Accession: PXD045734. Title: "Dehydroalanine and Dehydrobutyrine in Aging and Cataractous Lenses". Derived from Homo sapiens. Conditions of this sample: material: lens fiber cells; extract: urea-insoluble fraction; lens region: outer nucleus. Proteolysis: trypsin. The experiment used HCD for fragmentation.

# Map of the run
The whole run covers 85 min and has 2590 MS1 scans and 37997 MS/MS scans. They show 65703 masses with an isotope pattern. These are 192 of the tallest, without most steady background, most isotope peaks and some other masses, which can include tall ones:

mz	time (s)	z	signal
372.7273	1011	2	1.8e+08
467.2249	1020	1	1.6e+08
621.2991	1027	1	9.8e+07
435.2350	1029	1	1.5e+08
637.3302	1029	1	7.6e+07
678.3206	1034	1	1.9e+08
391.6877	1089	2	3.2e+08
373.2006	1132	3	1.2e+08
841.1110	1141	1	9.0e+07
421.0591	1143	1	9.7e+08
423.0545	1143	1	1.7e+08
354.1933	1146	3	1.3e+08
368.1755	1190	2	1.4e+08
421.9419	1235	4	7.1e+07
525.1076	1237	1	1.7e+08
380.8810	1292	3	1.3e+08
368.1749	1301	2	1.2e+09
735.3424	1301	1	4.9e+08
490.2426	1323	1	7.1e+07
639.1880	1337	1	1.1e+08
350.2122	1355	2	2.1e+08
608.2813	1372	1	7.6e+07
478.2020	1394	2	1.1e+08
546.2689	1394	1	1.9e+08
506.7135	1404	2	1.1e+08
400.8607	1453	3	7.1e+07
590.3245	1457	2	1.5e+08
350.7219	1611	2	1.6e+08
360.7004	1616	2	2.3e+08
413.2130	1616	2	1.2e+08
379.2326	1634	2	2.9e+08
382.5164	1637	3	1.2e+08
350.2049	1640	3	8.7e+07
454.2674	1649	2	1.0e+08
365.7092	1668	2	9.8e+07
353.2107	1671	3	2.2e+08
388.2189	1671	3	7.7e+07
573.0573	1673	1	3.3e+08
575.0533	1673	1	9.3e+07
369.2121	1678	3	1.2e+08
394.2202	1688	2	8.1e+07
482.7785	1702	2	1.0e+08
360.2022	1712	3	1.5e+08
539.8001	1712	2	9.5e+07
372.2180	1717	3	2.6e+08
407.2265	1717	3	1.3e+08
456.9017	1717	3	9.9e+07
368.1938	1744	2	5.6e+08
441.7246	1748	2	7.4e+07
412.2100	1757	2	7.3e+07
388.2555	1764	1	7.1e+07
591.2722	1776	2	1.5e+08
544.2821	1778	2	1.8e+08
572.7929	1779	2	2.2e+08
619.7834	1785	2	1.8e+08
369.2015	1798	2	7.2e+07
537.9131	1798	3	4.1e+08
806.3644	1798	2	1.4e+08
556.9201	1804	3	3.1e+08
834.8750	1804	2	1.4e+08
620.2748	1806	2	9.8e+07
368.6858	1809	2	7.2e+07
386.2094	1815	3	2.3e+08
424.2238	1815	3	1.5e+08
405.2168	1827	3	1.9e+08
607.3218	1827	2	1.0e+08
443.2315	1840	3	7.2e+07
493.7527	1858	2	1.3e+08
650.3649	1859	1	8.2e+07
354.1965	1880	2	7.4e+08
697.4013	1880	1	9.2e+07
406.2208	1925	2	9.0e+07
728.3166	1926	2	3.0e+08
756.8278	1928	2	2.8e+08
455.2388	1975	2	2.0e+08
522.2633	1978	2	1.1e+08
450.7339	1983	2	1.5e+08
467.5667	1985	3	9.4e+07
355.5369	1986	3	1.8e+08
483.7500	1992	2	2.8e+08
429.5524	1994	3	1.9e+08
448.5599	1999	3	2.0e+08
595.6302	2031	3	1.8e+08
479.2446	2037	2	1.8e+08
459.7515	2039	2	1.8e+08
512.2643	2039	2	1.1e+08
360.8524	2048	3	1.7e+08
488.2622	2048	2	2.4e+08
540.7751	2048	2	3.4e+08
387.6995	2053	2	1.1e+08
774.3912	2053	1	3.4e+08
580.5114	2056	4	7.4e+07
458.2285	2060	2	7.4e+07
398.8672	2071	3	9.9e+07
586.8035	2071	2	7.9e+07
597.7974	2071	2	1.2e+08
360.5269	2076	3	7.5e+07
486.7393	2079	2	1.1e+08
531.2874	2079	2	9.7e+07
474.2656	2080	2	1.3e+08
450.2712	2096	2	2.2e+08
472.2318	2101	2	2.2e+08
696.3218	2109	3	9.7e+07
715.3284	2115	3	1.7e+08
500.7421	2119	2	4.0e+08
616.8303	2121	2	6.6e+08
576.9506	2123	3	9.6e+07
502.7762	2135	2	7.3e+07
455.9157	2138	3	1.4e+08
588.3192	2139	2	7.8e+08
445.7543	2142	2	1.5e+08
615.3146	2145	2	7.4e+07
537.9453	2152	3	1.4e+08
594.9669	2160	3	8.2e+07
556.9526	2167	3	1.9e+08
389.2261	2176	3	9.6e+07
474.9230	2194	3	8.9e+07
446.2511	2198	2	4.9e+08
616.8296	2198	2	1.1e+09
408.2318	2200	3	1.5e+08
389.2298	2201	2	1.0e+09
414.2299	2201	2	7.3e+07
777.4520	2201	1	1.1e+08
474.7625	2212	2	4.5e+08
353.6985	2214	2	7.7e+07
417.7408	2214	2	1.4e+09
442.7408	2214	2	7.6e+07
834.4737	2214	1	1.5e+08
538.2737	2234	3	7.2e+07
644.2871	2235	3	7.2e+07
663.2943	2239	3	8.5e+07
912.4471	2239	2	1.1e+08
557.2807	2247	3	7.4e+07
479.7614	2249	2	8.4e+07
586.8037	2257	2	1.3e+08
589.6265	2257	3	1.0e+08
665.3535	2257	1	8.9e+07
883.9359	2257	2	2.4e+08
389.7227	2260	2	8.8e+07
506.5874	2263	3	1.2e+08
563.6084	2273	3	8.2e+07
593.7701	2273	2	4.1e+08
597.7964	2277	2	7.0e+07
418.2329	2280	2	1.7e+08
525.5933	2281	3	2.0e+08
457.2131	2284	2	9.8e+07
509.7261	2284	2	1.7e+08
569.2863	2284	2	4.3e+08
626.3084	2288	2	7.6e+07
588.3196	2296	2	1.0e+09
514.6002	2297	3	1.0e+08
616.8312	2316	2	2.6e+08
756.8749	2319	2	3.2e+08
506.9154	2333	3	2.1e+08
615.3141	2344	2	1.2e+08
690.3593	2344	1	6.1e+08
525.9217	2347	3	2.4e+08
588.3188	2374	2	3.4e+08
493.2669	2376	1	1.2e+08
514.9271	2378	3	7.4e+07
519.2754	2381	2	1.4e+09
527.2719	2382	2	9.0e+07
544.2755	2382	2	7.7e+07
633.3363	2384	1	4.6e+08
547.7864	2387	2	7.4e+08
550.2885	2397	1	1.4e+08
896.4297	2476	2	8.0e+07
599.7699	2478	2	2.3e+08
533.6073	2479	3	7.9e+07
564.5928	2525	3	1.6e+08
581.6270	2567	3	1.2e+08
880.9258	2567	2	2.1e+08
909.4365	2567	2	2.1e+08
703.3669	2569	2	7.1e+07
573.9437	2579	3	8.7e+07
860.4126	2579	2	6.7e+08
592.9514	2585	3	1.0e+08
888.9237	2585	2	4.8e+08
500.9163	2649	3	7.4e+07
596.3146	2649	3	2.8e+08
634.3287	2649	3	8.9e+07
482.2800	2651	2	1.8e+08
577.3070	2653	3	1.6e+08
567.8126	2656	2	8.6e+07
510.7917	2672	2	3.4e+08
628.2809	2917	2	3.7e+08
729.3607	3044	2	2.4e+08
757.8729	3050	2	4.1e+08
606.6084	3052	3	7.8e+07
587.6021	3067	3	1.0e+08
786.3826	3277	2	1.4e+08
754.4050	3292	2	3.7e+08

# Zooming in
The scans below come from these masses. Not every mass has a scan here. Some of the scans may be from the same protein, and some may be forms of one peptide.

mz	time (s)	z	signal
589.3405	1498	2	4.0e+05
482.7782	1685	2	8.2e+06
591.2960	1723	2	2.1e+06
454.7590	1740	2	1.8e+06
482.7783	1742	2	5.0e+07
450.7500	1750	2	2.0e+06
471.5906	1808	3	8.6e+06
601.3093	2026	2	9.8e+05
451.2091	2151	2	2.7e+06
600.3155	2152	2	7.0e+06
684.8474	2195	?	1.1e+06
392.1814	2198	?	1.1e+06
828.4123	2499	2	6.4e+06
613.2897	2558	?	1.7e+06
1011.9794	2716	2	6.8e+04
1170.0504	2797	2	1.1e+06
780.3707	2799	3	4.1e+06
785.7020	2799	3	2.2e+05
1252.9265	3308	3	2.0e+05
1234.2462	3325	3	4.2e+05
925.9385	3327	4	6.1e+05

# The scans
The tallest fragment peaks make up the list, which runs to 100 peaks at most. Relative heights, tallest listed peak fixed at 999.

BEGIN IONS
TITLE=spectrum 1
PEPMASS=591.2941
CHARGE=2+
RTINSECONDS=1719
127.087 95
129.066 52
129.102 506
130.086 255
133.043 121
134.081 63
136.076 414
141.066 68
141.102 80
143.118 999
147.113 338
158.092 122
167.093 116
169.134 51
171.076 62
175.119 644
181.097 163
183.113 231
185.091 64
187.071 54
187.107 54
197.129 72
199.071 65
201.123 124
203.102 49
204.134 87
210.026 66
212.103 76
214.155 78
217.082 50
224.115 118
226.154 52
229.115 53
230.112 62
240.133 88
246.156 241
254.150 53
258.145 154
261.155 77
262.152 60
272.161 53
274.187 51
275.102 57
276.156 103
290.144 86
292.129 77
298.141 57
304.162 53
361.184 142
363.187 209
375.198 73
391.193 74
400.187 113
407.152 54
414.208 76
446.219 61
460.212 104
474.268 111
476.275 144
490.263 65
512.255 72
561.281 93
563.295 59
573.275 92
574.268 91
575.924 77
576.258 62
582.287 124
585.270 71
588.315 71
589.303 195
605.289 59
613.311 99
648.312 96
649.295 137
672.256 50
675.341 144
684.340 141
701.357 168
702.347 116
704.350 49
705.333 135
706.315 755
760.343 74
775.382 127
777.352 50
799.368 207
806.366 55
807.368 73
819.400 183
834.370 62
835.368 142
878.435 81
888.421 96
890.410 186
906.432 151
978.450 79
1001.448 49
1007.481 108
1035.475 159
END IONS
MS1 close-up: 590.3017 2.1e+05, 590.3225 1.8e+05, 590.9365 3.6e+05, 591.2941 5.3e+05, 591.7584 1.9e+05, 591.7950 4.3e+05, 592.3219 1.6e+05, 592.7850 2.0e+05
Peak identities:
147.11 y_1 +K
276.16 y_2 +E
363.19 y_3 +S
476.28 y_4 +I
706.32 b_5
819.40 b_6 +I
906.43 b_7 +S
1035.48 b_8 +E
129.10 y_1-H2O
130.09 y_1-NH3
258.15 y_2-H2O
573.28 b_4-H2O
574.27 b_4-NH3
888.42 b_7-H2O
878.44 a_7
1007.48 a_8
582.29 precursor-H2O^2
Sequence: (+57.02)-RTFEDISEK - speculative, 30% / RTFE(+57.02)DISEK - speculative, 20% / RTFED(+57.02)ISEK - speculative, 20%
Same sequence; the site is what is uncertain.
From: Glutathione synthetase (GSS, P48637), if the peptide is right

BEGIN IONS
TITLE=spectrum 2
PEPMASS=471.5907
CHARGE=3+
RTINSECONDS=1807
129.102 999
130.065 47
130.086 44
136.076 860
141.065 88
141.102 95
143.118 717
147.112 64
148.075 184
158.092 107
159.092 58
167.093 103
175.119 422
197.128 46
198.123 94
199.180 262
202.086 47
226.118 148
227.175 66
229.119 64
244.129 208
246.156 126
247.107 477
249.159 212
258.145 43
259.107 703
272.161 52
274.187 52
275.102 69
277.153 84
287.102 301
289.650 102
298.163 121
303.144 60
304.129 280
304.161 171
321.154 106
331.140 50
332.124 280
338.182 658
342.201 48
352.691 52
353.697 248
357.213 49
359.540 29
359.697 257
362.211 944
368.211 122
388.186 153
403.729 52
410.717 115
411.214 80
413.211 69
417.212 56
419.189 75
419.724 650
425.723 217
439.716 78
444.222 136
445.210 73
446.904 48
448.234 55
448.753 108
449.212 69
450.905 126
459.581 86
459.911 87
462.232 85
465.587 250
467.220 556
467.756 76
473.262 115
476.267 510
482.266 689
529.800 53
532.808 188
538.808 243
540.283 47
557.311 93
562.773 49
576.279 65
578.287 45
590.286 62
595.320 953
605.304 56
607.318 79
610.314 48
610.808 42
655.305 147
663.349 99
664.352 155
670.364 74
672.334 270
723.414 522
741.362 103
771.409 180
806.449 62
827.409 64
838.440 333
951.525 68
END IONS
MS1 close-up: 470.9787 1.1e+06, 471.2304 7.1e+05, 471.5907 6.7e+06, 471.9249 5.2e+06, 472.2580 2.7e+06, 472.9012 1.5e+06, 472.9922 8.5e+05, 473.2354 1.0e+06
Peak identities: nothing assigned
Sequence: not identified

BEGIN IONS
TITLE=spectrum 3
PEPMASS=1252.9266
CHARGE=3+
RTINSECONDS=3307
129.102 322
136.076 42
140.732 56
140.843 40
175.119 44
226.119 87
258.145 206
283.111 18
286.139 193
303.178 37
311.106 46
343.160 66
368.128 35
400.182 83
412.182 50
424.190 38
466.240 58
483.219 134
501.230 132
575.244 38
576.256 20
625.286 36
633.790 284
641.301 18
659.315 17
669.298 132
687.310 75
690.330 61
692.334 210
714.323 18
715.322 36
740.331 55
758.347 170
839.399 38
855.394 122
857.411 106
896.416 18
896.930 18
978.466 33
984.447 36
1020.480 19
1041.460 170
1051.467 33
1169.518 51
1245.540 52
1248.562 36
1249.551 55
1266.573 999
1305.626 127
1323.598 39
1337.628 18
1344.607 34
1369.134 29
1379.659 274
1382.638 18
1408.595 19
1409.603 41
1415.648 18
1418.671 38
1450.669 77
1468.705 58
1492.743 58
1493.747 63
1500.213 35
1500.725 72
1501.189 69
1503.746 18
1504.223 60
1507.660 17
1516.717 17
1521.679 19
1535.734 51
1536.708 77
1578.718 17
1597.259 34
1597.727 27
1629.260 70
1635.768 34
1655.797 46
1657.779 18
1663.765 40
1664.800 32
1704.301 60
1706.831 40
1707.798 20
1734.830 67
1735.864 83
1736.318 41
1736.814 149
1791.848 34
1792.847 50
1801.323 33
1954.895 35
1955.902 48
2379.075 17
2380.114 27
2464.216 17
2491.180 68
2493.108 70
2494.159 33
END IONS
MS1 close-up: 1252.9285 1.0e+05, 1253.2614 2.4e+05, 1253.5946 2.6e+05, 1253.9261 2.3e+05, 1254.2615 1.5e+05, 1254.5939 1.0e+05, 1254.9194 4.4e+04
Peak identities:
175.12 y_1 +R
303.18 y_2 +Q
466.24 y_3 +Y
692.33 y_5 +PE
855.39 y_6 +Y
984.45 y_7 +E
1041.46 y_8 +G
1169.52 y_9 +Q
1266.57 y_10 +P
633.79 y_10^2
1379.66 y_11 +L
690.33 y_11^2
1492.74 y_12 +I
1655.80 y_13 +Y
1369.13 y_22^2
1450.67 y_23^2 +Y
1500.21 y_24^2 +V
1535.73 y_25^2 +A
1707.80 y_28^2 +GTW
1736.32 y_29^2 +G
286.14 b_2 +(+57.02)-VE
343.16 b_3 +G
400.18 b_4 +G
501.23 b_5 +T
687.31 b_6 +W
758.35 b_7 +A
857.41 b_8 +V
1020.48 b_9 +Y
1305.63 b_11 +ER
1516.72 b_13 +PN
1663.77 b_14 +F
1734.83 b_15 +A
1791.85 b_16 +G
896.42 b_16^2
1954.90 b_17 +Y
1051.47 b_18^2 +M(+15.99)
2491.18 b_21 +YIL
576.26 y_9-H2O^2
1248.56 y_10-H2O
1249.55 y_10-NH3
625.29 y_10-NH3^2
1418.67 y_23-CH4SO^2
1704.30 y_29-CH4SO^2
483.22 b_5-H2O
669.30 b_6-H2O
740.33 b_7-H2O
839.40 b_8-H2O
129.10 a_1
258.15 a_2
659.32 a_6
1706.83 a_15
226.12 internal PQ
283.11 internal YM(+15.99)-CO
311.11 internal YM(+15.99)
368.13 internal GYM(+15.99)
412.18 internal PQGE
424.19 internal M(+15.99)YI
575.24 internal PQGEY
136.08 immonium Y
1493.75 y_12+i
1500.73 y_24^2+i
1736.81 y_29^2+i
1792.85 b_16+i
1955.90 b_17+i
Sequence: (+57.02)-VEGGTWAVYERPNFAGYM(+15.99)YILPQGEYPEYQR - fair, 65% / VE(+57.02)GGTWAVYERPNFAGYM(+15.99)YILPQGEYPEYQR - speculative, 5%
Same sequence; the site is what is uncertain.
From: Gamma-crystallin S (CRYGS, P22914), if the peptide is right

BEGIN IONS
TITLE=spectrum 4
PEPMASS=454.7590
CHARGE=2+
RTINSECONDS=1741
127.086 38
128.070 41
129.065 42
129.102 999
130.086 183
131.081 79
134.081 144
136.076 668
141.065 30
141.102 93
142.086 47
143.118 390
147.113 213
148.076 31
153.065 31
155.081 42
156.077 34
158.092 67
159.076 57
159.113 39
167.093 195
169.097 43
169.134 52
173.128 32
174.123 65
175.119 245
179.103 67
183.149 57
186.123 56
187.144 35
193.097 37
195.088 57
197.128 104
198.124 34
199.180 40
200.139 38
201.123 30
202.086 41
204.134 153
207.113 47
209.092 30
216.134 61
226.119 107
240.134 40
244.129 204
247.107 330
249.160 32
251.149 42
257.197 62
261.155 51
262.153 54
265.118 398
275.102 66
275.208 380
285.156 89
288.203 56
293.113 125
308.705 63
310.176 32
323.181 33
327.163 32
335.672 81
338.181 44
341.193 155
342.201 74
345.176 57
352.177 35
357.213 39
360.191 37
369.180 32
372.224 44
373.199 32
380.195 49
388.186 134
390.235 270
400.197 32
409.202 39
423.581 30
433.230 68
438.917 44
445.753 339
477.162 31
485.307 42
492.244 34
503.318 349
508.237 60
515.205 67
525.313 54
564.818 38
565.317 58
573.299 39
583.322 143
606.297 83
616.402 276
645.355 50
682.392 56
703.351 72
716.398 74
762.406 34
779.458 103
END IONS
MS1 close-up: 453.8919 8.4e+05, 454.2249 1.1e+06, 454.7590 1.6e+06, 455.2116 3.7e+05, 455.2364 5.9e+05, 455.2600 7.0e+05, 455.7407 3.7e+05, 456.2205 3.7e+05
Peak identities:
147.11 y_1 +K
275.21 y_2 +K
390.24 y_3 +D
503.32 y_4 +L
616.40 y_5 +L
308.71 y_5^2
779.46 y_6 +Y
293.11 b_2 +Q(+0.98)Y
762.41 b_6
129.10 y_1-H2O
130.09 y_1-NH3
257.20 y_2-H2O
372.22 y_3-H2O
485.31 y_4-H2O
275.10 b_2-H2O
388.19 b_3-H2O
265.12 a_2
445.75 precursor-H2O^2
342.20 internal LLD
357.21 internal LDK
136.08 immonium Y
Sequence: Q(+0.98)YLLDKK - firm, 99%
From: Gamma-crystallin S (CRYGS, P22914)

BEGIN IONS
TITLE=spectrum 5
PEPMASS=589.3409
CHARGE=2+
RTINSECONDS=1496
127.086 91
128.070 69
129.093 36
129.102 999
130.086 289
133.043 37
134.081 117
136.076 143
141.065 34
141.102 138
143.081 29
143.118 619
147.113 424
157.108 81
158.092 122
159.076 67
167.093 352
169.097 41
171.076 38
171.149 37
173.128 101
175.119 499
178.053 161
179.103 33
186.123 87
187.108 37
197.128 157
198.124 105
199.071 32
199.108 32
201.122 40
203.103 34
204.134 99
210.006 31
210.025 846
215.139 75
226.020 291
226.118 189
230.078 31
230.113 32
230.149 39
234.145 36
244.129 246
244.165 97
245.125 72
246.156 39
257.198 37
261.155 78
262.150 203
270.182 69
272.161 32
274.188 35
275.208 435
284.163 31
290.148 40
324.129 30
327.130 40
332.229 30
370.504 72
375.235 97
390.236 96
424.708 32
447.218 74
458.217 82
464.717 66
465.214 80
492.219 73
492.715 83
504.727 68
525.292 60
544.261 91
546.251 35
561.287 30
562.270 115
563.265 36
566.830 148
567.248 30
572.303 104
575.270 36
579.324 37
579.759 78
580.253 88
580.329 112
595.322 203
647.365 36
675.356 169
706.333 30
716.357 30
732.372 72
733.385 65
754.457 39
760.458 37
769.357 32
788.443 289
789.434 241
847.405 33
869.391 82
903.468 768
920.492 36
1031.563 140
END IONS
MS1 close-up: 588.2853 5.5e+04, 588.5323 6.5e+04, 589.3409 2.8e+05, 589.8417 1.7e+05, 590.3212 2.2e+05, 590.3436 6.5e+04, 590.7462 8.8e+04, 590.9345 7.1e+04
Peak identities: nothing assigned
Sequence: unidentified

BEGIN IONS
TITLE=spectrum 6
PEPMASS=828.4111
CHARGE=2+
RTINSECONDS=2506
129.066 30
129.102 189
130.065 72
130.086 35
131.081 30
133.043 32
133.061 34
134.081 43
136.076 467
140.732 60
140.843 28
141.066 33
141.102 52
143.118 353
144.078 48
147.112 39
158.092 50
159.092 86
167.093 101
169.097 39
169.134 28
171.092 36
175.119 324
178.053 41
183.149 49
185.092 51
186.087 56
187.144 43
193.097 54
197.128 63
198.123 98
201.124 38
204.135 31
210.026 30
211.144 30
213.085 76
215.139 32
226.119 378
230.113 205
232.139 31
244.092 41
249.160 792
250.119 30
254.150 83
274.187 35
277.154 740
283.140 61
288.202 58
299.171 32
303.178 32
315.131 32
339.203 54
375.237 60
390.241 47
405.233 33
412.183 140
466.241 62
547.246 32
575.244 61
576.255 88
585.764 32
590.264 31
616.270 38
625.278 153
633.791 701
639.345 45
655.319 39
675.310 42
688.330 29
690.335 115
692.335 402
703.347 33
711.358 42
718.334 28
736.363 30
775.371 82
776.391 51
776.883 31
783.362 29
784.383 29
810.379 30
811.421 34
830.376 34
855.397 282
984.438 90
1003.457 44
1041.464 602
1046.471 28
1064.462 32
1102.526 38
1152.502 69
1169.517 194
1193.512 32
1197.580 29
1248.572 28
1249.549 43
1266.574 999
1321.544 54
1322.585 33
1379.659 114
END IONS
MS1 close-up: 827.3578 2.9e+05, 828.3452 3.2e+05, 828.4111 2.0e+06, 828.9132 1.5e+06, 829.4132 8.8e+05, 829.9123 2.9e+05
Peak identities:
175.12 y_1 +R
303.18 y_2 +Q
466.24 y_3 +Y
692.34 y_5 +PE
855.40 y_6 +Y
984.44 y_7 +E
1041.46 y_8 +G
1169.52 y_9 +Q
1266.57 y_10 +P
633.79 y_10^2
1379.66 y_11 +L
690.34 y_11^2
277.15 b_2 +YI
390.24 b_3 +L
158.09 y_1-NH3
675.31 y_5-NH3
1152.50 y_9-NH3
576.26 y_9-H2O^2
1248.57 y_10-H2O
1249.55 y_10-NH3
625.28 y_10-NH3^2
784.38 b_7-NH3
249.16 a_2
183.15 internal LP-CO
186.09 internal QG
198.12 internal PQ-CO
211.14 internal LP
226.12 internal PQ
283.14 internal PQG
315.13 internal QGE
339.20 internal LPQ
412.18 internal PQGE
575.24 internal PQGEY
136.08 immonium Y
Sequence: YILPQGEYPEYQR - firm, 99%
From: Gamma-crystallin S (CRYGS, P22914)

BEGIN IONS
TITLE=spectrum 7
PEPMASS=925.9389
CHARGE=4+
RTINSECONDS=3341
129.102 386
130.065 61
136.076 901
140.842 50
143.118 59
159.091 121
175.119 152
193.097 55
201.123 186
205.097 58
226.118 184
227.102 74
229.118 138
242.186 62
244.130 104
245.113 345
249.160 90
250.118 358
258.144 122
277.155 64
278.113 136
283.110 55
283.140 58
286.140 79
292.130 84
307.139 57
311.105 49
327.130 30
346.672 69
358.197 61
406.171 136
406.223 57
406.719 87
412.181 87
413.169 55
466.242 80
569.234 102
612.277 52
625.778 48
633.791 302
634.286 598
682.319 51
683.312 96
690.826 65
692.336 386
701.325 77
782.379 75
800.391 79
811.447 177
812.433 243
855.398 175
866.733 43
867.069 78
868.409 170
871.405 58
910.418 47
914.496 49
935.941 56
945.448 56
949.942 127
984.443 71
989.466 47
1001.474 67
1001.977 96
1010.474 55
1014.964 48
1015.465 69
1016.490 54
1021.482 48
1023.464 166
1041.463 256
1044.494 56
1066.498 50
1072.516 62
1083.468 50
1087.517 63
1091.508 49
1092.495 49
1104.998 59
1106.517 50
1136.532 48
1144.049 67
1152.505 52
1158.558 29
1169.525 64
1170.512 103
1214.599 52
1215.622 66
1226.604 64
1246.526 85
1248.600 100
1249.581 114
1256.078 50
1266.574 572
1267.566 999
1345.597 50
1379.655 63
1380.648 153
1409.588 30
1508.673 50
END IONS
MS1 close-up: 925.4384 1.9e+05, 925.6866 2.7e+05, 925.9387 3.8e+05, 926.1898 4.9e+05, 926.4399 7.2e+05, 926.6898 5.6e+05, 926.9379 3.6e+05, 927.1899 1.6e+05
Compared with scan 6, this peptide measures about 2044.92 Da heavier. Recurring here: scan 6's y_5, y_6, y_7, y_8, y_9, y_10, y_10^2 and y_11.
Peak identities:
175.12 y_1 +R
466.24 y_3 +YQ
692.34 y_5 +PE
346.67 y_5^2
855.40 y_6 +Y
984.44 y_7 +E
1041.46 y_8 +G
1169.53 y_9 +Q
1266.57 y_10 +P
633.79 y_10^2
1379.66 y_11 +L
229.12 b_2 +VE
286.14 b_3 +G
701.33 b_7
800.39 b_8 +V
1092.50 b_10 +YE
1248.60 b_11 +R
868.41 b_16^2
949.94 b_17^2 +Y
1023.46 b_18^2 +M(+15.99)
1105.00 b_19^2 +Y
1152.51 y_9-NH3
612.28 b_6-H2O
683.31 b_7-H2O
782.38 b_8-H2O
945.45 b_9-H2O
201.12 a_2
258.14 a_3
226.12 internal PQ
227.10 internal PE
249.16 internal YI-CO
277.16 internal YI
283.11 internal YM(+15.99)-CO
283.14 internal PQG
292.13 internal YQ
311.11 internal YM(+15.99)
412.18 internal PQGE
136.08 immonium Y
159.09 immonium W
Sequence: VEGGTWAVYERPN(+0.98)FAGYM(+15.99)YILPQGEYPEYQR - good, 90%
From: Gamma-crystallin S (CRYGS, P22914)

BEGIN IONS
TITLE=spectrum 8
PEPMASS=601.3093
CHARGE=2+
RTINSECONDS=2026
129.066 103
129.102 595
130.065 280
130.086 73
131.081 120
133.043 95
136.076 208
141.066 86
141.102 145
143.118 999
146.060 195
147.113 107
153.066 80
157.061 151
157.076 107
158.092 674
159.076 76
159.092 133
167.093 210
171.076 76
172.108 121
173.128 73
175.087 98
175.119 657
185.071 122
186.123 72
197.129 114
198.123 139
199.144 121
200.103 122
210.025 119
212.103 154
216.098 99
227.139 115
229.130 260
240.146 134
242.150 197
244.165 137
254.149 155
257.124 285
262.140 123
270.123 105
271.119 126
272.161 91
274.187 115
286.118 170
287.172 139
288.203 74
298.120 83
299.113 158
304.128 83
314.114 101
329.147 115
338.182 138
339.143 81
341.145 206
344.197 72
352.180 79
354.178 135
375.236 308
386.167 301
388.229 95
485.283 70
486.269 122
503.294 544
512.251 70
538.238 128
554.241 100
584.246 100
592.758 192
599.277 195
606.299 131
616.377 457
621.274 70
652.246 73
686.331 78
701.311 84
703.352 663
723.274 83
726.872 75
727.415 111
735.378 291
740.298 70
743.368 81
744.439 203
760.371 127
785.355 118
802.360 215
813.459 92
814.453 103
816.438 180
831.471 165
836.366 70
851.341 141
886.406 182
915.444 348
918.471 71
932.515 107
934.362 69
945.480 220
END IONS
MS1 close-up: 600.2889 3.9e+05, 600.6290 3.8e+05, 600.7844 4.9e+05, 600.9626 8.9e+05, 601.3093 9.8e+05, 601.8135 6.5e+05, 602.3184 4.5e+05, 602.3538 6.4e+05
Peak identities:
147.11 y_1 +K
262.14 y_2 +D
554.24 y_4 +YE
701.31 y_5 +F
802.36 y_6 +T
915.44 y_7 +I
159.08 b_2 +GT
287.17 b_3 +K
129.10 y_1-H2O
130.09 y_1-NH3
141.07 b_2-H2O
242.15 b_5-H2O^2
131.08 a_2
136.08 immonium Y
Sequence: GTKITFYEDK - good, 90%
From: Gamma-crystallin S (CRYGS, P22914)

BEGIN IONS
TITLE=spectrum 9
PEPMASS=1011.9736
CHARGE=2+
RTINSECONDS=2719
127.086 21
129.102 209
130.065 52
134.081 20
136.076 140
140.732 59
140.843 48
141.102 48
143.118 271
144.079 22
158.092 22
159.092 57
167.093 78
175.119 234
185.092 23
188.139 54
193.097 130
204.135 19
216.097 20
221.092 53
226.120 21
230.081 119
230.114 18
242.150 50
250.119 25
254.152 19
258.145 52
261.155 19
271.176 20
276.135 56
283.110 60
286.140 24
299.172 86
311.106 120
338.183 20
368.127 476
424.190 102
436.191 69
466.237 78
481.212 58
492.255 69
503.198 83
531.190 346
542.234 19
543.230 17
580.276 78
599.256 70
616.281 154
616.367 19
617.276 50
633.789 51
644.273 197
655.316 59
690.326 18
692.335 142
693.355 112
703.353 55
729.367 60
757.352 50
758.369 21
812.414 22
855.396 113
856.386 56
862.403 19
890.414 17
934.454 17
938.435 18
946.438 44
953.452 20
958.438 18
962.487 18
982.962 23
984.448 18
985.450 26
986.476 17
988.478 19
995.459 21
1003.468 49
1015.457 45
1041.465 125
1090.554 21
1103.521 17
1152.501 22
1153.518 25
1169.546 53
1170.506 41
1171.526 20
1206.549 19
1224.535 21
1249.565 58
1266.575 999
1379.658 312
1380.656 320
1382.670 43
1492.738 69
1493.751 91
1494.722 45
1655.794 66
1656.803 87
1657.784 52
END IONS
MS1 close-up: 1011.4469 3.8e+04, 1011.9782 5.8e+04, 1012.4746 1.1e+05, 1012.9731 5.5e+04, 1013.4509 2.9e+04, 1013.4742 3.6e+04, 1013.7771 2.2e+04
Compared with scan 6, this peptide measures about 367.12 Da heavier. Recurring here: scan 6's y_5, y_6, y_7, y_8, y_10, y_10^2, y_11 and y_11^2. Moved by the same mass: scan 6's b_2 to 644.27 (b_5 here), b_3 to 757.35 (b_6 here).
Peak identities:
175.12 y_1 +R
466.24 y_3 +YQ
692.34 y_5 +PE
855.40 y_6 +Y
984.45 y_7 +E
1041.47 y_8 +G
1266.58 y_10 +PQ
633.79 y_10^2
1379.66 y_11 +L
690.33 y_11^2
1492.74 y_12 +I
1655.79 y_13 +Y
221.09 b_2 +GY
368.13 b_3 +M(+15.99)
531.19 b_4 +Y
644.27 b_5 +I
757.35 b_6 +L
158.09 y_1-NH3
1152.50 y_9-NH3
580.28 b_5-CH4SO
693.36 b_6-CH4SO
193.10 a_2
503.20 a_4
616.28 a_5
729.37 a_6
226.12 internal PQ
283.11 internal YM(+15.99)-CO
311.11 internal YM(+15.99)
424.19 internal M(+15.99)YI
136.08 immonium Y
1380.66 y_11+i
1493.75 y_12+i
1656.80 y_13+i
Sequence: GYM(+15.99)YILPQGEYPEYQR - firm, 99%
From: Gamma-crystallin S (CRYGS, P22914)

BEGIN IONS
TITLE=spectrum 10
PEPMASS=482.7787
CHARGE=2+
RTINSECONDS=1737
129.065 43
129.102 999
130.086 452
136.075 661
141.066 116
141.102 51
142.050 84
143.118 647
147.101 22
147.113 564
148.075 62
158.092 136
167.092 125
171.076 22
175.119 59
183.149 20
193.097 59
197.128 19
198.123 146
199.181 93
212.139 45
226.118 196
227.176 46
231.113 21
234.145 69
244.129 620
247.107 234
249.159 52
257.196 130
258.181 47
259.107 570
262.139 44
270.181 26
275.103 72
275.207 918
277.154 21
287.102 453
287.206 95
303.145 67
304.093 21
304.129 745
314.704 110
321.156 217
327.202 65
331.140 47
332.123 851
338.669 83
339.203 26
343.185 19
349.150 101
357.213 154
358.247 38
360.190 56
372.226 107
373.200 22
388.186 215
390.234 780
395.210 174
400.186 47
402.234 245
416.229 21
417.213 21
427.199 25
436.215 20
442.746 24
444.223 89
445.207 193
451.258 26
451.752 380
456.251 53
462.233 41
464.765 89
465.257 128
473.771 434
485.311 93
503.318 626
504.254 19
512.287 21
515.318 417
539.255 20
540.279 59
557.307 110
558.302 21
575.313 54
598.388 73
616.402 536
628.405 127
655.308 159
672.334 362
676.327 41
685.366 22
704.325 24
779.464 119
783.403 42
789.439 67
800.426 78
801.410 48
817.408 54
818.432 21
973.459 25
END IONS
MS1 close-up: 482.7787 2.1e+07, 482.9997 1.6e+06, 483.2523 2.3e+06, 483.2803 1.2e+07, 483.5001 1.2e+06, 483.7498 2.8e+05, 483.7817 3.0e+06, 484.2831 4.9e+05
Relative to scan 4, this peptide measures about 56.04 Da heavier. The peaks in common include scan 4's y_1, y_2, y_3, y_4, y_5 and y_6. Shifted by that mass: scan 4's b_2 to 349.15, b_6 to 818.43.
Peak identities:
147.11 y_1 +K
275.21 y_2 +K
390.23 y_3 +D
503.32 y_4 +L
616.40 y_5 +L
779.46 y_6 +Y
349.15 b_2 +(+57.02)-QY
462.23 b_3 +L
575.31 b_4 +L
818.43 b_6 +DK
129.10 y_1-H2O
130.09 y_1-NH3
257.20 y_2-H2O
258.18 y_2-NH3
372.23 y_3-H2O
485.31 y_4-H2O
598.39 y_5-H2O
331.14 b_2-H2O
332.12 b_2-NH3
444.22 b_3-H2O
445.21 b_3-NH3
557.31 b_4-H2O
672.33 b_5-H2O
800.43 b_6-H2O
801.41 b_6-NH3
158.09 a_1
321.16 a_2
473.77 precursor-H2O^2
199.18 internal LL-CO
227.18 internal LL
244.13 internal DK
249.16 internal YL-CO
277.15 internal YL
357.21 internal LDK
136.08 immonium Y
Sequence: (+57.02)-QYLLDKK - fair, 65%
From: Gamma-crystallin S (CRYGS, P22914), if the peptide is right

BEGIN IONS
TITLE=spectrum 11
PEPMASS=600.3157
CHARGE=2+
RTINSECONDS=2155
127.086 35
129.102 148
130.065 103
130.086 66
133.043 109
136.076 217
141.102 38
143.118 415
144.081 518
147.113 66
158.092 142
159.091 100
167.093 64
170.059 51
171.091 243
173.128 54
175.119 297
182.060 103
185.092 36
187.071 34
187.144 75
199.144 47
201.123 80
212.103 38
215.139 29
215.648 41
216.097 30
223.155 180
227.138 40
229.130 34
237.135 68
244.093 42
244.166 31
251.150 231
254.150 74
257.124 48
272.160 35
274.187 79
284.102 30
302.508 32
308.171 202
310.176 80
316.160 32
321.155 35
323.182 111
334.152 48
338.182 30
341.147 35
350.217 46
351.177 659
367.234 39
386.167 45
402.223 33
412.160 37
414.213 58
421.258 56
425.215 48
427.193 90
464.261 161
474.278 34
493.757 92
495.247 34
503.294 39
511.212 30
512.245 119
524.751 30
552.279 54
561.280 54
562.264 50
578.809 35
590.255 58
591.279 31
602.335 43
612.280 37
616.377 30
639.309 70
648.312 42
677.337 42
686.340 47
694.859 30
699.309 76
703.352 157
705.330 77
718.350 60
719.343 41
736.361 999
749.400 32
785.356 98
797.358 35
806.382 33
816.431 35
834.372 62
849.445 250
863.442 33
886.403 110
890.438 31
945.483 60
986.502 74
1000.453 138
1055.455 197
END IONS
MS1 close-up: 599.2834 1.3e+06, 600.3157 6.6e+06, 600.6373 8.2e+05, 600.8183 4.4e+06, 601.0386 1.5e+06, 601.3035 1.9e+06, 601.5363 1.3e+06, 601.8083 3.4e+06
Peak identities:
147.11 y_1 +K
310.18 y_2 +Y
552.28 y_5 +GGQ
639.31 y_6 +S
736.36 y_7 +P
849.45 y_8 +L
986.50 y_9 +H
493.76 y_9^2
351.18 b_3 +(+43.01)-AVH
464.26 b_4 +L
129.10 y_1-H2O
130.09 y_1-NH3
718.35 y_7-H2O
323.18 a_3
350.22 internal VHL
427.19 internal PSGGQ
590.26 internal PSGGQY
136.08 immonium Y
Sequence: (+43.01)-AVHLPSGGQYK - good, 85%
From: Gamma-crystallin S (CRYGS, P22914)

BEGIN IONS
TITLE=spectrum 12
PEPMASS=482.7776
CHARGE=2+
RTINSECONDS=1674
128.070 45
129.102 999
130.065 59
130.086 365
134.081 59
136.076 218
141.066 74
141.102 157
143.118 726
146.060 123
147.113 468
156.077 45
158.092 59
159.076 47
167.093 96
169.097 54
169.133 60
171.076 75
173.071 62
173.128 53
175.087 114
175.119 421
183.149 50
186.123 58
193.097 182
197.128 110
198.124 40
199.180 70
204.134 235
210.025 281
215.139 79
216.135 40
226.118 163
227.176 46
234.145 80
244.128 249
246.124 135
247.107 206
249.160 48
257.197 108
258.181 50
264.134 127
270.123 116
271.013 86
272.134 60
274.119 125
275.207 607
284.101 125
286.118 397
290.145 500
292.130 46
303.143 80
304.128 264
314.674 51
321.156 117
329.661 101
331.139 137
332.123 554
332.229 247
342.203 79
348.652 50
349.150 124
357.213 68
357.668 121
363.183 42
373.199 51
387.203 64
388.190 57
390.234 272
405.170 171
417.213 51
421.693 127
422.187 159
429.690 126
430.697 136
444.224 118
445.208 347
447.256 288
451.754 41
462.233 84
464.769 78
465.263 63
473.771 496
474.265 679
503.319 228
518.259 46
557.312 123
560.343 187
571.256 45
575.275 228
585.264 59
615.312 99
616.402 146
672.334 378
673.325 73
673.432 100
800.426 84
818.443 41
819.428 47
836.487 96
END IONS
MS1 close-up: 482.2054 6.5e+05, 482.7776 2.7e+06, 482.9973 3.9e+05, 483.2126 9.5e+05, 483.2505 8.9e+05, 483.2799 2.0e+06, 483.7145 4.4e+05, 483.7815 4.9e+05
Peak identities: nothing assigned
Sequence: no reliable match

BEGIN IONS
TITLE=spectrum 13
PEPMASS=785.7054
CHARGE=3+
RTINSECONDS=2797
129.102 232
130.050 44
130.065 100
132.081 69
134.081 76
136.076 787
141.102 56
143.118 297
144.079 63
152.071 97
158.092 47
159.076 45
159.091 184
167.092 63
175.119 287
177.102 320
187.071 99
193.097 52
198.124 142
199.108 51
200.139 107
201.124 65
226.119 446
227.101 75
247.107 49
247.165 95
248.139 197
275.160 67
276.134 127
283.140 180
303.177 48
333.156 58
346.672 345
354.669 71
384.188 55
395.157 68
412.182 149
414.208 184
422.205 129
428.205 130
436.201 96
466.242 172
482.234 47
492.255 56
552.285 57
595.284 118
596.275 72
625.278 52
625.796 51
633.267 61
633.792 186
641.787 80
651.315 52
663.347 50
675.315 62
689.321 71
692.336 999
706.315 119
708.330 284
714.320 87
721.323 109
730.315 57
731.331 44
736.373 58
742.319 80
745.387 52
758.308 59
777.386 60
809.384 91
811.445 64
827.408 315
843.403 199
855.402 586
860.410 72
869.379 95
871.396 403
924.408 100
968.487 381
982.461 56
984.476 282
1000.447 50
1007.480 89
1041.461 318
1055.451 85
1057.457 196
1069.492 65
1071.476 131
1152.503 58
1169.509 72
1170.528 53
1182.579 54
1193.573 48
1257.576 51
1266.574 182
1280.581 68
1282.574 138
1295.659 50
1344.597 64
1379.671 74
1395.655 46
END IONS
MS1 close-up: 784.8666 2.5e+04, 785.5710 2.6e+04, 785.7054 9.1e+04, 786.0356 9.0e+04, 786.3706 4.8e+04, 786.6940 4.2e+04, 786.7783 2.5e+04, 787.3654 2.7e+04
Compared with scan 9, this peptide measures about 332.16 Da heavier. Shared peaks include scan 9's y_1, y_3, y_5, y_6, y_8, y_10, y_10^2 and y_11.
Peak identities:
175.12 y_1 +R
303.18 y_2 +Q
466.24 y_3 +Y
595.28 y_4 +E
692.34 y_5 +P
346.67 y_5^2
855.40 y_6 +Y
428.21 y_6^2
1041.46 y_8 +GE
1266.57 y_10 +PQ
633.79 y_10^2
1379.67 y_11 +L
333.16 b_3 +NFA
158.09 y_1-NH3
675.32 y_5-NH3
1152.50 y_9-NH3
625.28 y_10-NH3^2
276.13 internal FAG
283.14 internal PQG
412.18 internal PQGE
136.08 immonium Y
Sequence: NFAGYM(+15.99)YILPQGEYPEYQR - firm, 99%
From: Gamma-crystallin S (CRYGS, P22914)

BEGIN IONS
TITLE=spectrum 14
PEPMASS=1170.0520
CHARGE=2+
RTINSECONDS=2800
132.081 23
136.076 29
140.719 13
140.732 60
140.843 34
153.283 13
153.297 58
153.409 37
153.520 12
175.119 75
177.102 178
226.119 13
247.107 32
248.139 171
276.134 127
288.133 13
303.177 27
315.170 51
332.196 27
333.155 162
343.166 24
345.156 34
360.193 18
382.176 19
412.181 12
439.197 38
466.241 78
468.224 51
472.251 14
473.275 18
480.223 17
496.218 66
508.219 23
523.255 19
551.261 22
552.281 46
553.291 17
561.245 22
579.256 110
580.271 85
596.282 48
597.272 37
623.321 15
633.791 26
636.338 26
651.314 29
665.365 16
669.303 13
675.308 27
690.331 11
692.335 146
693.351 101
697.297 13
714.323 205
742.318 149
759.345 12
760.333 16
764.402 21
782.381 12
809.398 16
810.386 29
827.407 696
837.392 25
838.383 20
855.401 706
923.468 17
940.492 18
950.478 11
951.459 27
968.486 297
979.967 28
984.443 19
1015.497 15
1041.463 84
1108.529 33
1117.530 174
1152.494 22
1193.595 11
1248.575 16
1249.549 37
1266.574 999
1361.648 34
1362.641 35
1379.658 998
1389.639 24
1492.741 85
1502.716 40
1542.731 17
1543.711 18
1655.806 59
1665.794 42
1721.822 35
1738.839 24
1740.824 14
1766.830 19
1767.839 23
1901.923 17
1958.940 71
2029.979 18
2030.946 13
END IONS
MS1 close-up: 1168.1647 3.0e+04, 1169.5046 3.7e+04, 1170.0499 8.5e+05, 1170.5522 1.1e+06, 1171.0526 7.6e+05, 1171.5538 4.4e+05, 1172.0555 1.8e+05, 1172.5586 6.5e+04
Relative to scan 13, the neutral mass is about 16.00 Da lighter. The peaks in common include that scan's y_2, y_3, y_5, y_6, y_8, y_10, y_10^2 and y_11.
Peak identities:
175.12 y_1 +R
303.18 y_2 +Q
466.24 y_3 +Y
692.34 y_5 +PE
855.40 y_6 +Y
984.44 y_7 +E
1041.46 y_8 +G
1266.57 y_10 +PQ
633.79 y_10^2
1379.66 y_11 +L
690.33 y_11^2
1492.74 y_12 +I
1655.81 y_13 +Y
333.16 b_3 +NFA
675.31 y_5-NH3
837.39 y_6-H2O
1152.49 y_9-NH3
1249.55 y_10-NH3
1361.65 y_11-H2O
1362.64 y_11-NH3
226.12 internal PQ
276.13 internal FAG
412.18 internal PQGE
439.20 internal FAGY
136.08 immonium Y
Sequence: NFAGYMYILPQGEYPEYQR - good, 95%
From: Gamma-crystallin S (CRYGS, P22914)

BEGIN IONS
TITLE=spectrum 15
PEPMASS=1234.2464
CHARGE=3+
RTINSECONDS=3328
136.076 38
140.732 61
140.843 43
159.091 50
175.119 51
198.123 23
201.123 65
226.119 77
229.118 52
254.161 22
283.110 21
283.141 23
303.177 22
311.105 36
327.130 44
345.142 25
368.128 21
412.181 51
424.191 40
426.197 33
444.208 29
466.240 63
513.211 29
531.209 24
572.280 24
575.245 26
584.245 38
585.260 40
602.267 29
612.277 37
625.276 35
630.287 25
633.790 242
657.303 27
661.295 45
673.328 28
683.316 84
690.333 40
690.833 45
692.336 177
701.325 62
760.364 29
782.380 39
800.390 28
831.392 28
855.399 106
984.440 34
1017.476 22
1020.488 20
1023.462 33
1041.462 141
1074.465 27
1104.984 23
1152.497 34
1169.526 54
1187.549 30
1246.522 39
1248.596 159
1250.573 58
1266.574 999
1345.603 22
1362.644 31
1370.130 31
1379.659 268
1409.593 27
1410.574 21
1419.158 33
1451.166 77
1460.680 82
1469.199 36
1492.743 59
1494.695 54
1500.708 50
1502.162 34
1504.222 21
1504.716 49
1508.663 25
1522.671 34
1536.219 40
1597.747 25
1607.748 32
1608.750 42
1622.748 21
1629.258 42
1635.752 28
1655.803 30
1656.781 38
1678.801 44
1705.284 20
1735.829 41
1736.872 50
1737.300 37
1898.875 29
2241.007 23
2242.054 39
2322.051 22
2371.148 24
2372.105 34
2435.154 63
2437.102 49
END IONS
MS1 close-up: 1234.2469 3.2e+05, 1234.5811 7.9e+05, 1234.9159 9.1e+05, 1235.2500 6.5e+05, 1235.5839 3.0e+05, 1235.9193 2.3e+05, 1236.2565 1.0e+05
The same neutral mass as scan 7, in a different charge state and at about the same time. Shared peaks include that scan's y_5, y_6, y_7, y_8, y_9, y_10, y_10^2 and y_11.
Peak identities:
175.12 y_1 +R
303.18 y_2 +Q
466.24 y_3 +Y
692.34 y_5 +PE
855.40 y_6 +Y
984.44 y_7 +E
1041.46 y_8 +G
1169.53 y_9 +Q
585.26 y_9^2
1266.57 y_10 +P
633.79 y_10^2
1379.66 y_11 +L
690.33 y_11^2
1492.74 y_12 +I
1655.80 y_13 +Y
1451.17 y_23^2
1500.71 y_24^2 +V
1536.22 y_25^2 +A
1629.26 y_26^2 +W
229.12 b_2 +VE
444.21 b_5 +GGT
630.29 b_6 +W
701.33 b_7 +A
800.39 b_8 +V
1248.60 b_11 +YER
673.33 b_12^2 +P
1460.68 b_13 +N(+0.98)
1607.75 b_14 +F
1898.88 b_17 +AGY
1023.46 b_18^2 +M(+15.99)
1104.98 b_19^2 +Y
2322.05 b_20 +I
2435.15 b_21 +L
1152.50 y_9-NH3
625.28 y_10-NH3^2
1362.64 y_11-NH3
1419.16 y_23-CH4SO^2
1504.22 y_25-CH4SO^2
426.20 b_5-H2O
612.28 b_6-H2O
683.32 b_7-H2O
782.38 b_8-H2O
2371.15 b_21-CH4SO
201.12 a_2
198.12 internal PQ-CO
226.12 internal PQ
254.16 internal RP
283.11 internal YM(+15.99)-CO
283.14 internal PQG
311.11 internal YM(+15.99)
345.14 internal EGGT
368.13 internal GYM(+15.99)
412.18 internal PQGE
424.19 internal M(+15.99)YI
575.25 internal PQGEY
136.08 immonium Y
159.09 immonium W
690.83 y_11^2+i
1504.72 y_25-CH4SO^2+i
1608.75 b_14+i
Sequence: VEGGTWAVYERPN(+0.98)FAGYM(+15.99)YILPQGEYPEYQR - firm, 98%
From: Gamma-crystallin S (CRYGS, P22914)

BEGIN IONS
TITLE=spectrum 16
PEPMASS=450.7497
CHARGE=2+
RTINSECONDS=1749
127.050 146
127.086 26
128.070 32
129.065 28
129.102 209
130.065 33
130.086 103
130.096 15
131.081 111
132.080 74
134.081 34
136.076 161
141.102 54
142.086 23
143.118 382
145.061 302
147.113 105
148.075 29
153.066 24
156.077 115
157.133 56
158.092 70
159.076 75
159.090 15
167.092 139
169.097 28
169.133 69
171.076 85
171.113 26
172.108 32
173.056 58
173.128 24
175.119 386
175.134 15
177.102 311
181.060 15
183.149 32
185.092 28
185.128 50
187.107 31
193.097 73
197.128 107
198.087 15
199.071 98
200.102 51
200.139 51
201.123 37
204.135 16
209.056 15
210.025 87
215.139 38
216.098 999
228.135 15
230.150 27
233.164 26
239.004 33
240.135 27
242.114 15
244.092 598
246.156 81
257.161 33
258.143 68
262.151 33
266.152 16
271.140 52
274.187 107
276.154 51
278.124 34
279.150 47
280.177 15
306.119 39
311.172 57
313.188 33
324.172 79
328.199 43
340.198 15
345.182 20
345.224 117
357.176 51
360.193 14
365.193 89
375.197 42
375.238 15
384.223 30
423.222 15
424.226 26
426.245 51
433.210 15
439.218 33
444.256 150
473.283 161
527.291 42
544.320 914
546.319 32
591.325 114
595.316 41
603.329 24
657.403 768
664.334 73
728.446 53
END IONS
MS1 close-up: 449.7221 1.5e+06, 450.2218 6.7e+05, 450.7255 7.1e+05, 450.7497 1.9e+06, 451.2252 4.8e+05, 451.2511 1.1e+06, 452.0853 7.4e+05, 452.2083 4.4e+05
Peak identities:
175.12 y_1 +R
274.19 y_2 +V
345.22 y_3 +A
473.28 y_4 +Q
544.32 y_5 +A
657.40 y_6 +I
728.45 y_7 +A
173.06 b_1 +(+57.02)-D
244.09 b_2 +A
357.18 b_3 +I
158.09 y_1-NH3
257.16 y_2-NH3
328.20 y_3-NH3
527.29 y_5-NH3
145.06 a_1
216.10 a_2
143.12 internal AV-CO
157.13 internal AI-CO
171.11 internal AV
172.11 internal AQ-CO
185.13 internal AI
200.10 internal AQ
271.14 internal AQA
313.19 internal IAQ
384.22 internal AIAQ
Sequence: (+57.02)-DAIAQAVR - good, 85% / D(+57.02)AIAQAVR - speculative, 5%
Same sequence; the site is what is uncertain.
From: Transketolase (TKT, P29401)

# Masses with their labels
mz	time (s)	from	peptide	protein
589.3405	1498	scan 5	not assigned	-
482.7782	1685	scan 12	not assigned	-
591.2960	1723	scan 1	(+57.02)-RTFEDISEK (only a guess)	GSS, if the peptide is right
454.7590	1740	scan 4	Q(+0.98)YLLDKK	CRYGS
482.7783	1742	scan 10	(+57.02)-QYLLDKK (uncertain)	CRYGS, if the peptide is right
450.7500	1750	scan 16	(+57.02)-DAIAQAVR (site uncertain)	TKT
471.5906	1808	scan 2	not assigned	-
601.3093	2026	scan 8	GTKITFYEDK	CRYGS
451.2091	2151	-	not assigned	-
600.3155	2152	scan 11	(+43.01)-AVHLPSGGQYK	CRYGS
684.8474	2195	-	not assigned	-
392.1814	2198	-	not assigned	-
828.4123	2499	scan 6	YILPQGEYPEYQR	CRYGS
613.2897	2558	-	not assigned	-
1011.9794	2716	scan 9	GYM(+15.99)YILPQGEYPEYQR	CRYGS
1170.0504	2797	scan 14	NFAGYMYILPQGEYPEYQR	CRYGS
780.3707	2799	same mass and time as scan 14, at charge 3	NFAGYMYILPQGEYPEYQR	CRYGS
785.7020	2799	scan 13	NFAGYM(+15.99)YILPQGEYPEYQR	CRYGS
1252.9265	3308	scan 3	(+57.02)-VEGGTWAVYERPNFAGYM(+15.99)YILPQGEYPEYQR (uncertain)	CRYGS, if the peptide is right
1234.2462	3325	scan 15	VEGGTWAVYERPN(+0.98)FAGYM(+15.99)YILPQGEYPEYQR	CRYGS
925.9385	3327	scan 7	VEGGTWAVYERPN(+0.98)FAGYM(+15.99)YILPQGEYPEYQR	CRYGS

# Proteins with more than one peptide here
- Scans 4, 6, 7, 8, 9, 11, 13, 14 and 15: 7 peptides of Gamma-crystallin S (CRYGS, P22914). These scans cover residues 5-14, 42-72, 85-95 and 149-155 of its 178 residues. Scans 3 and 10 may belong here too.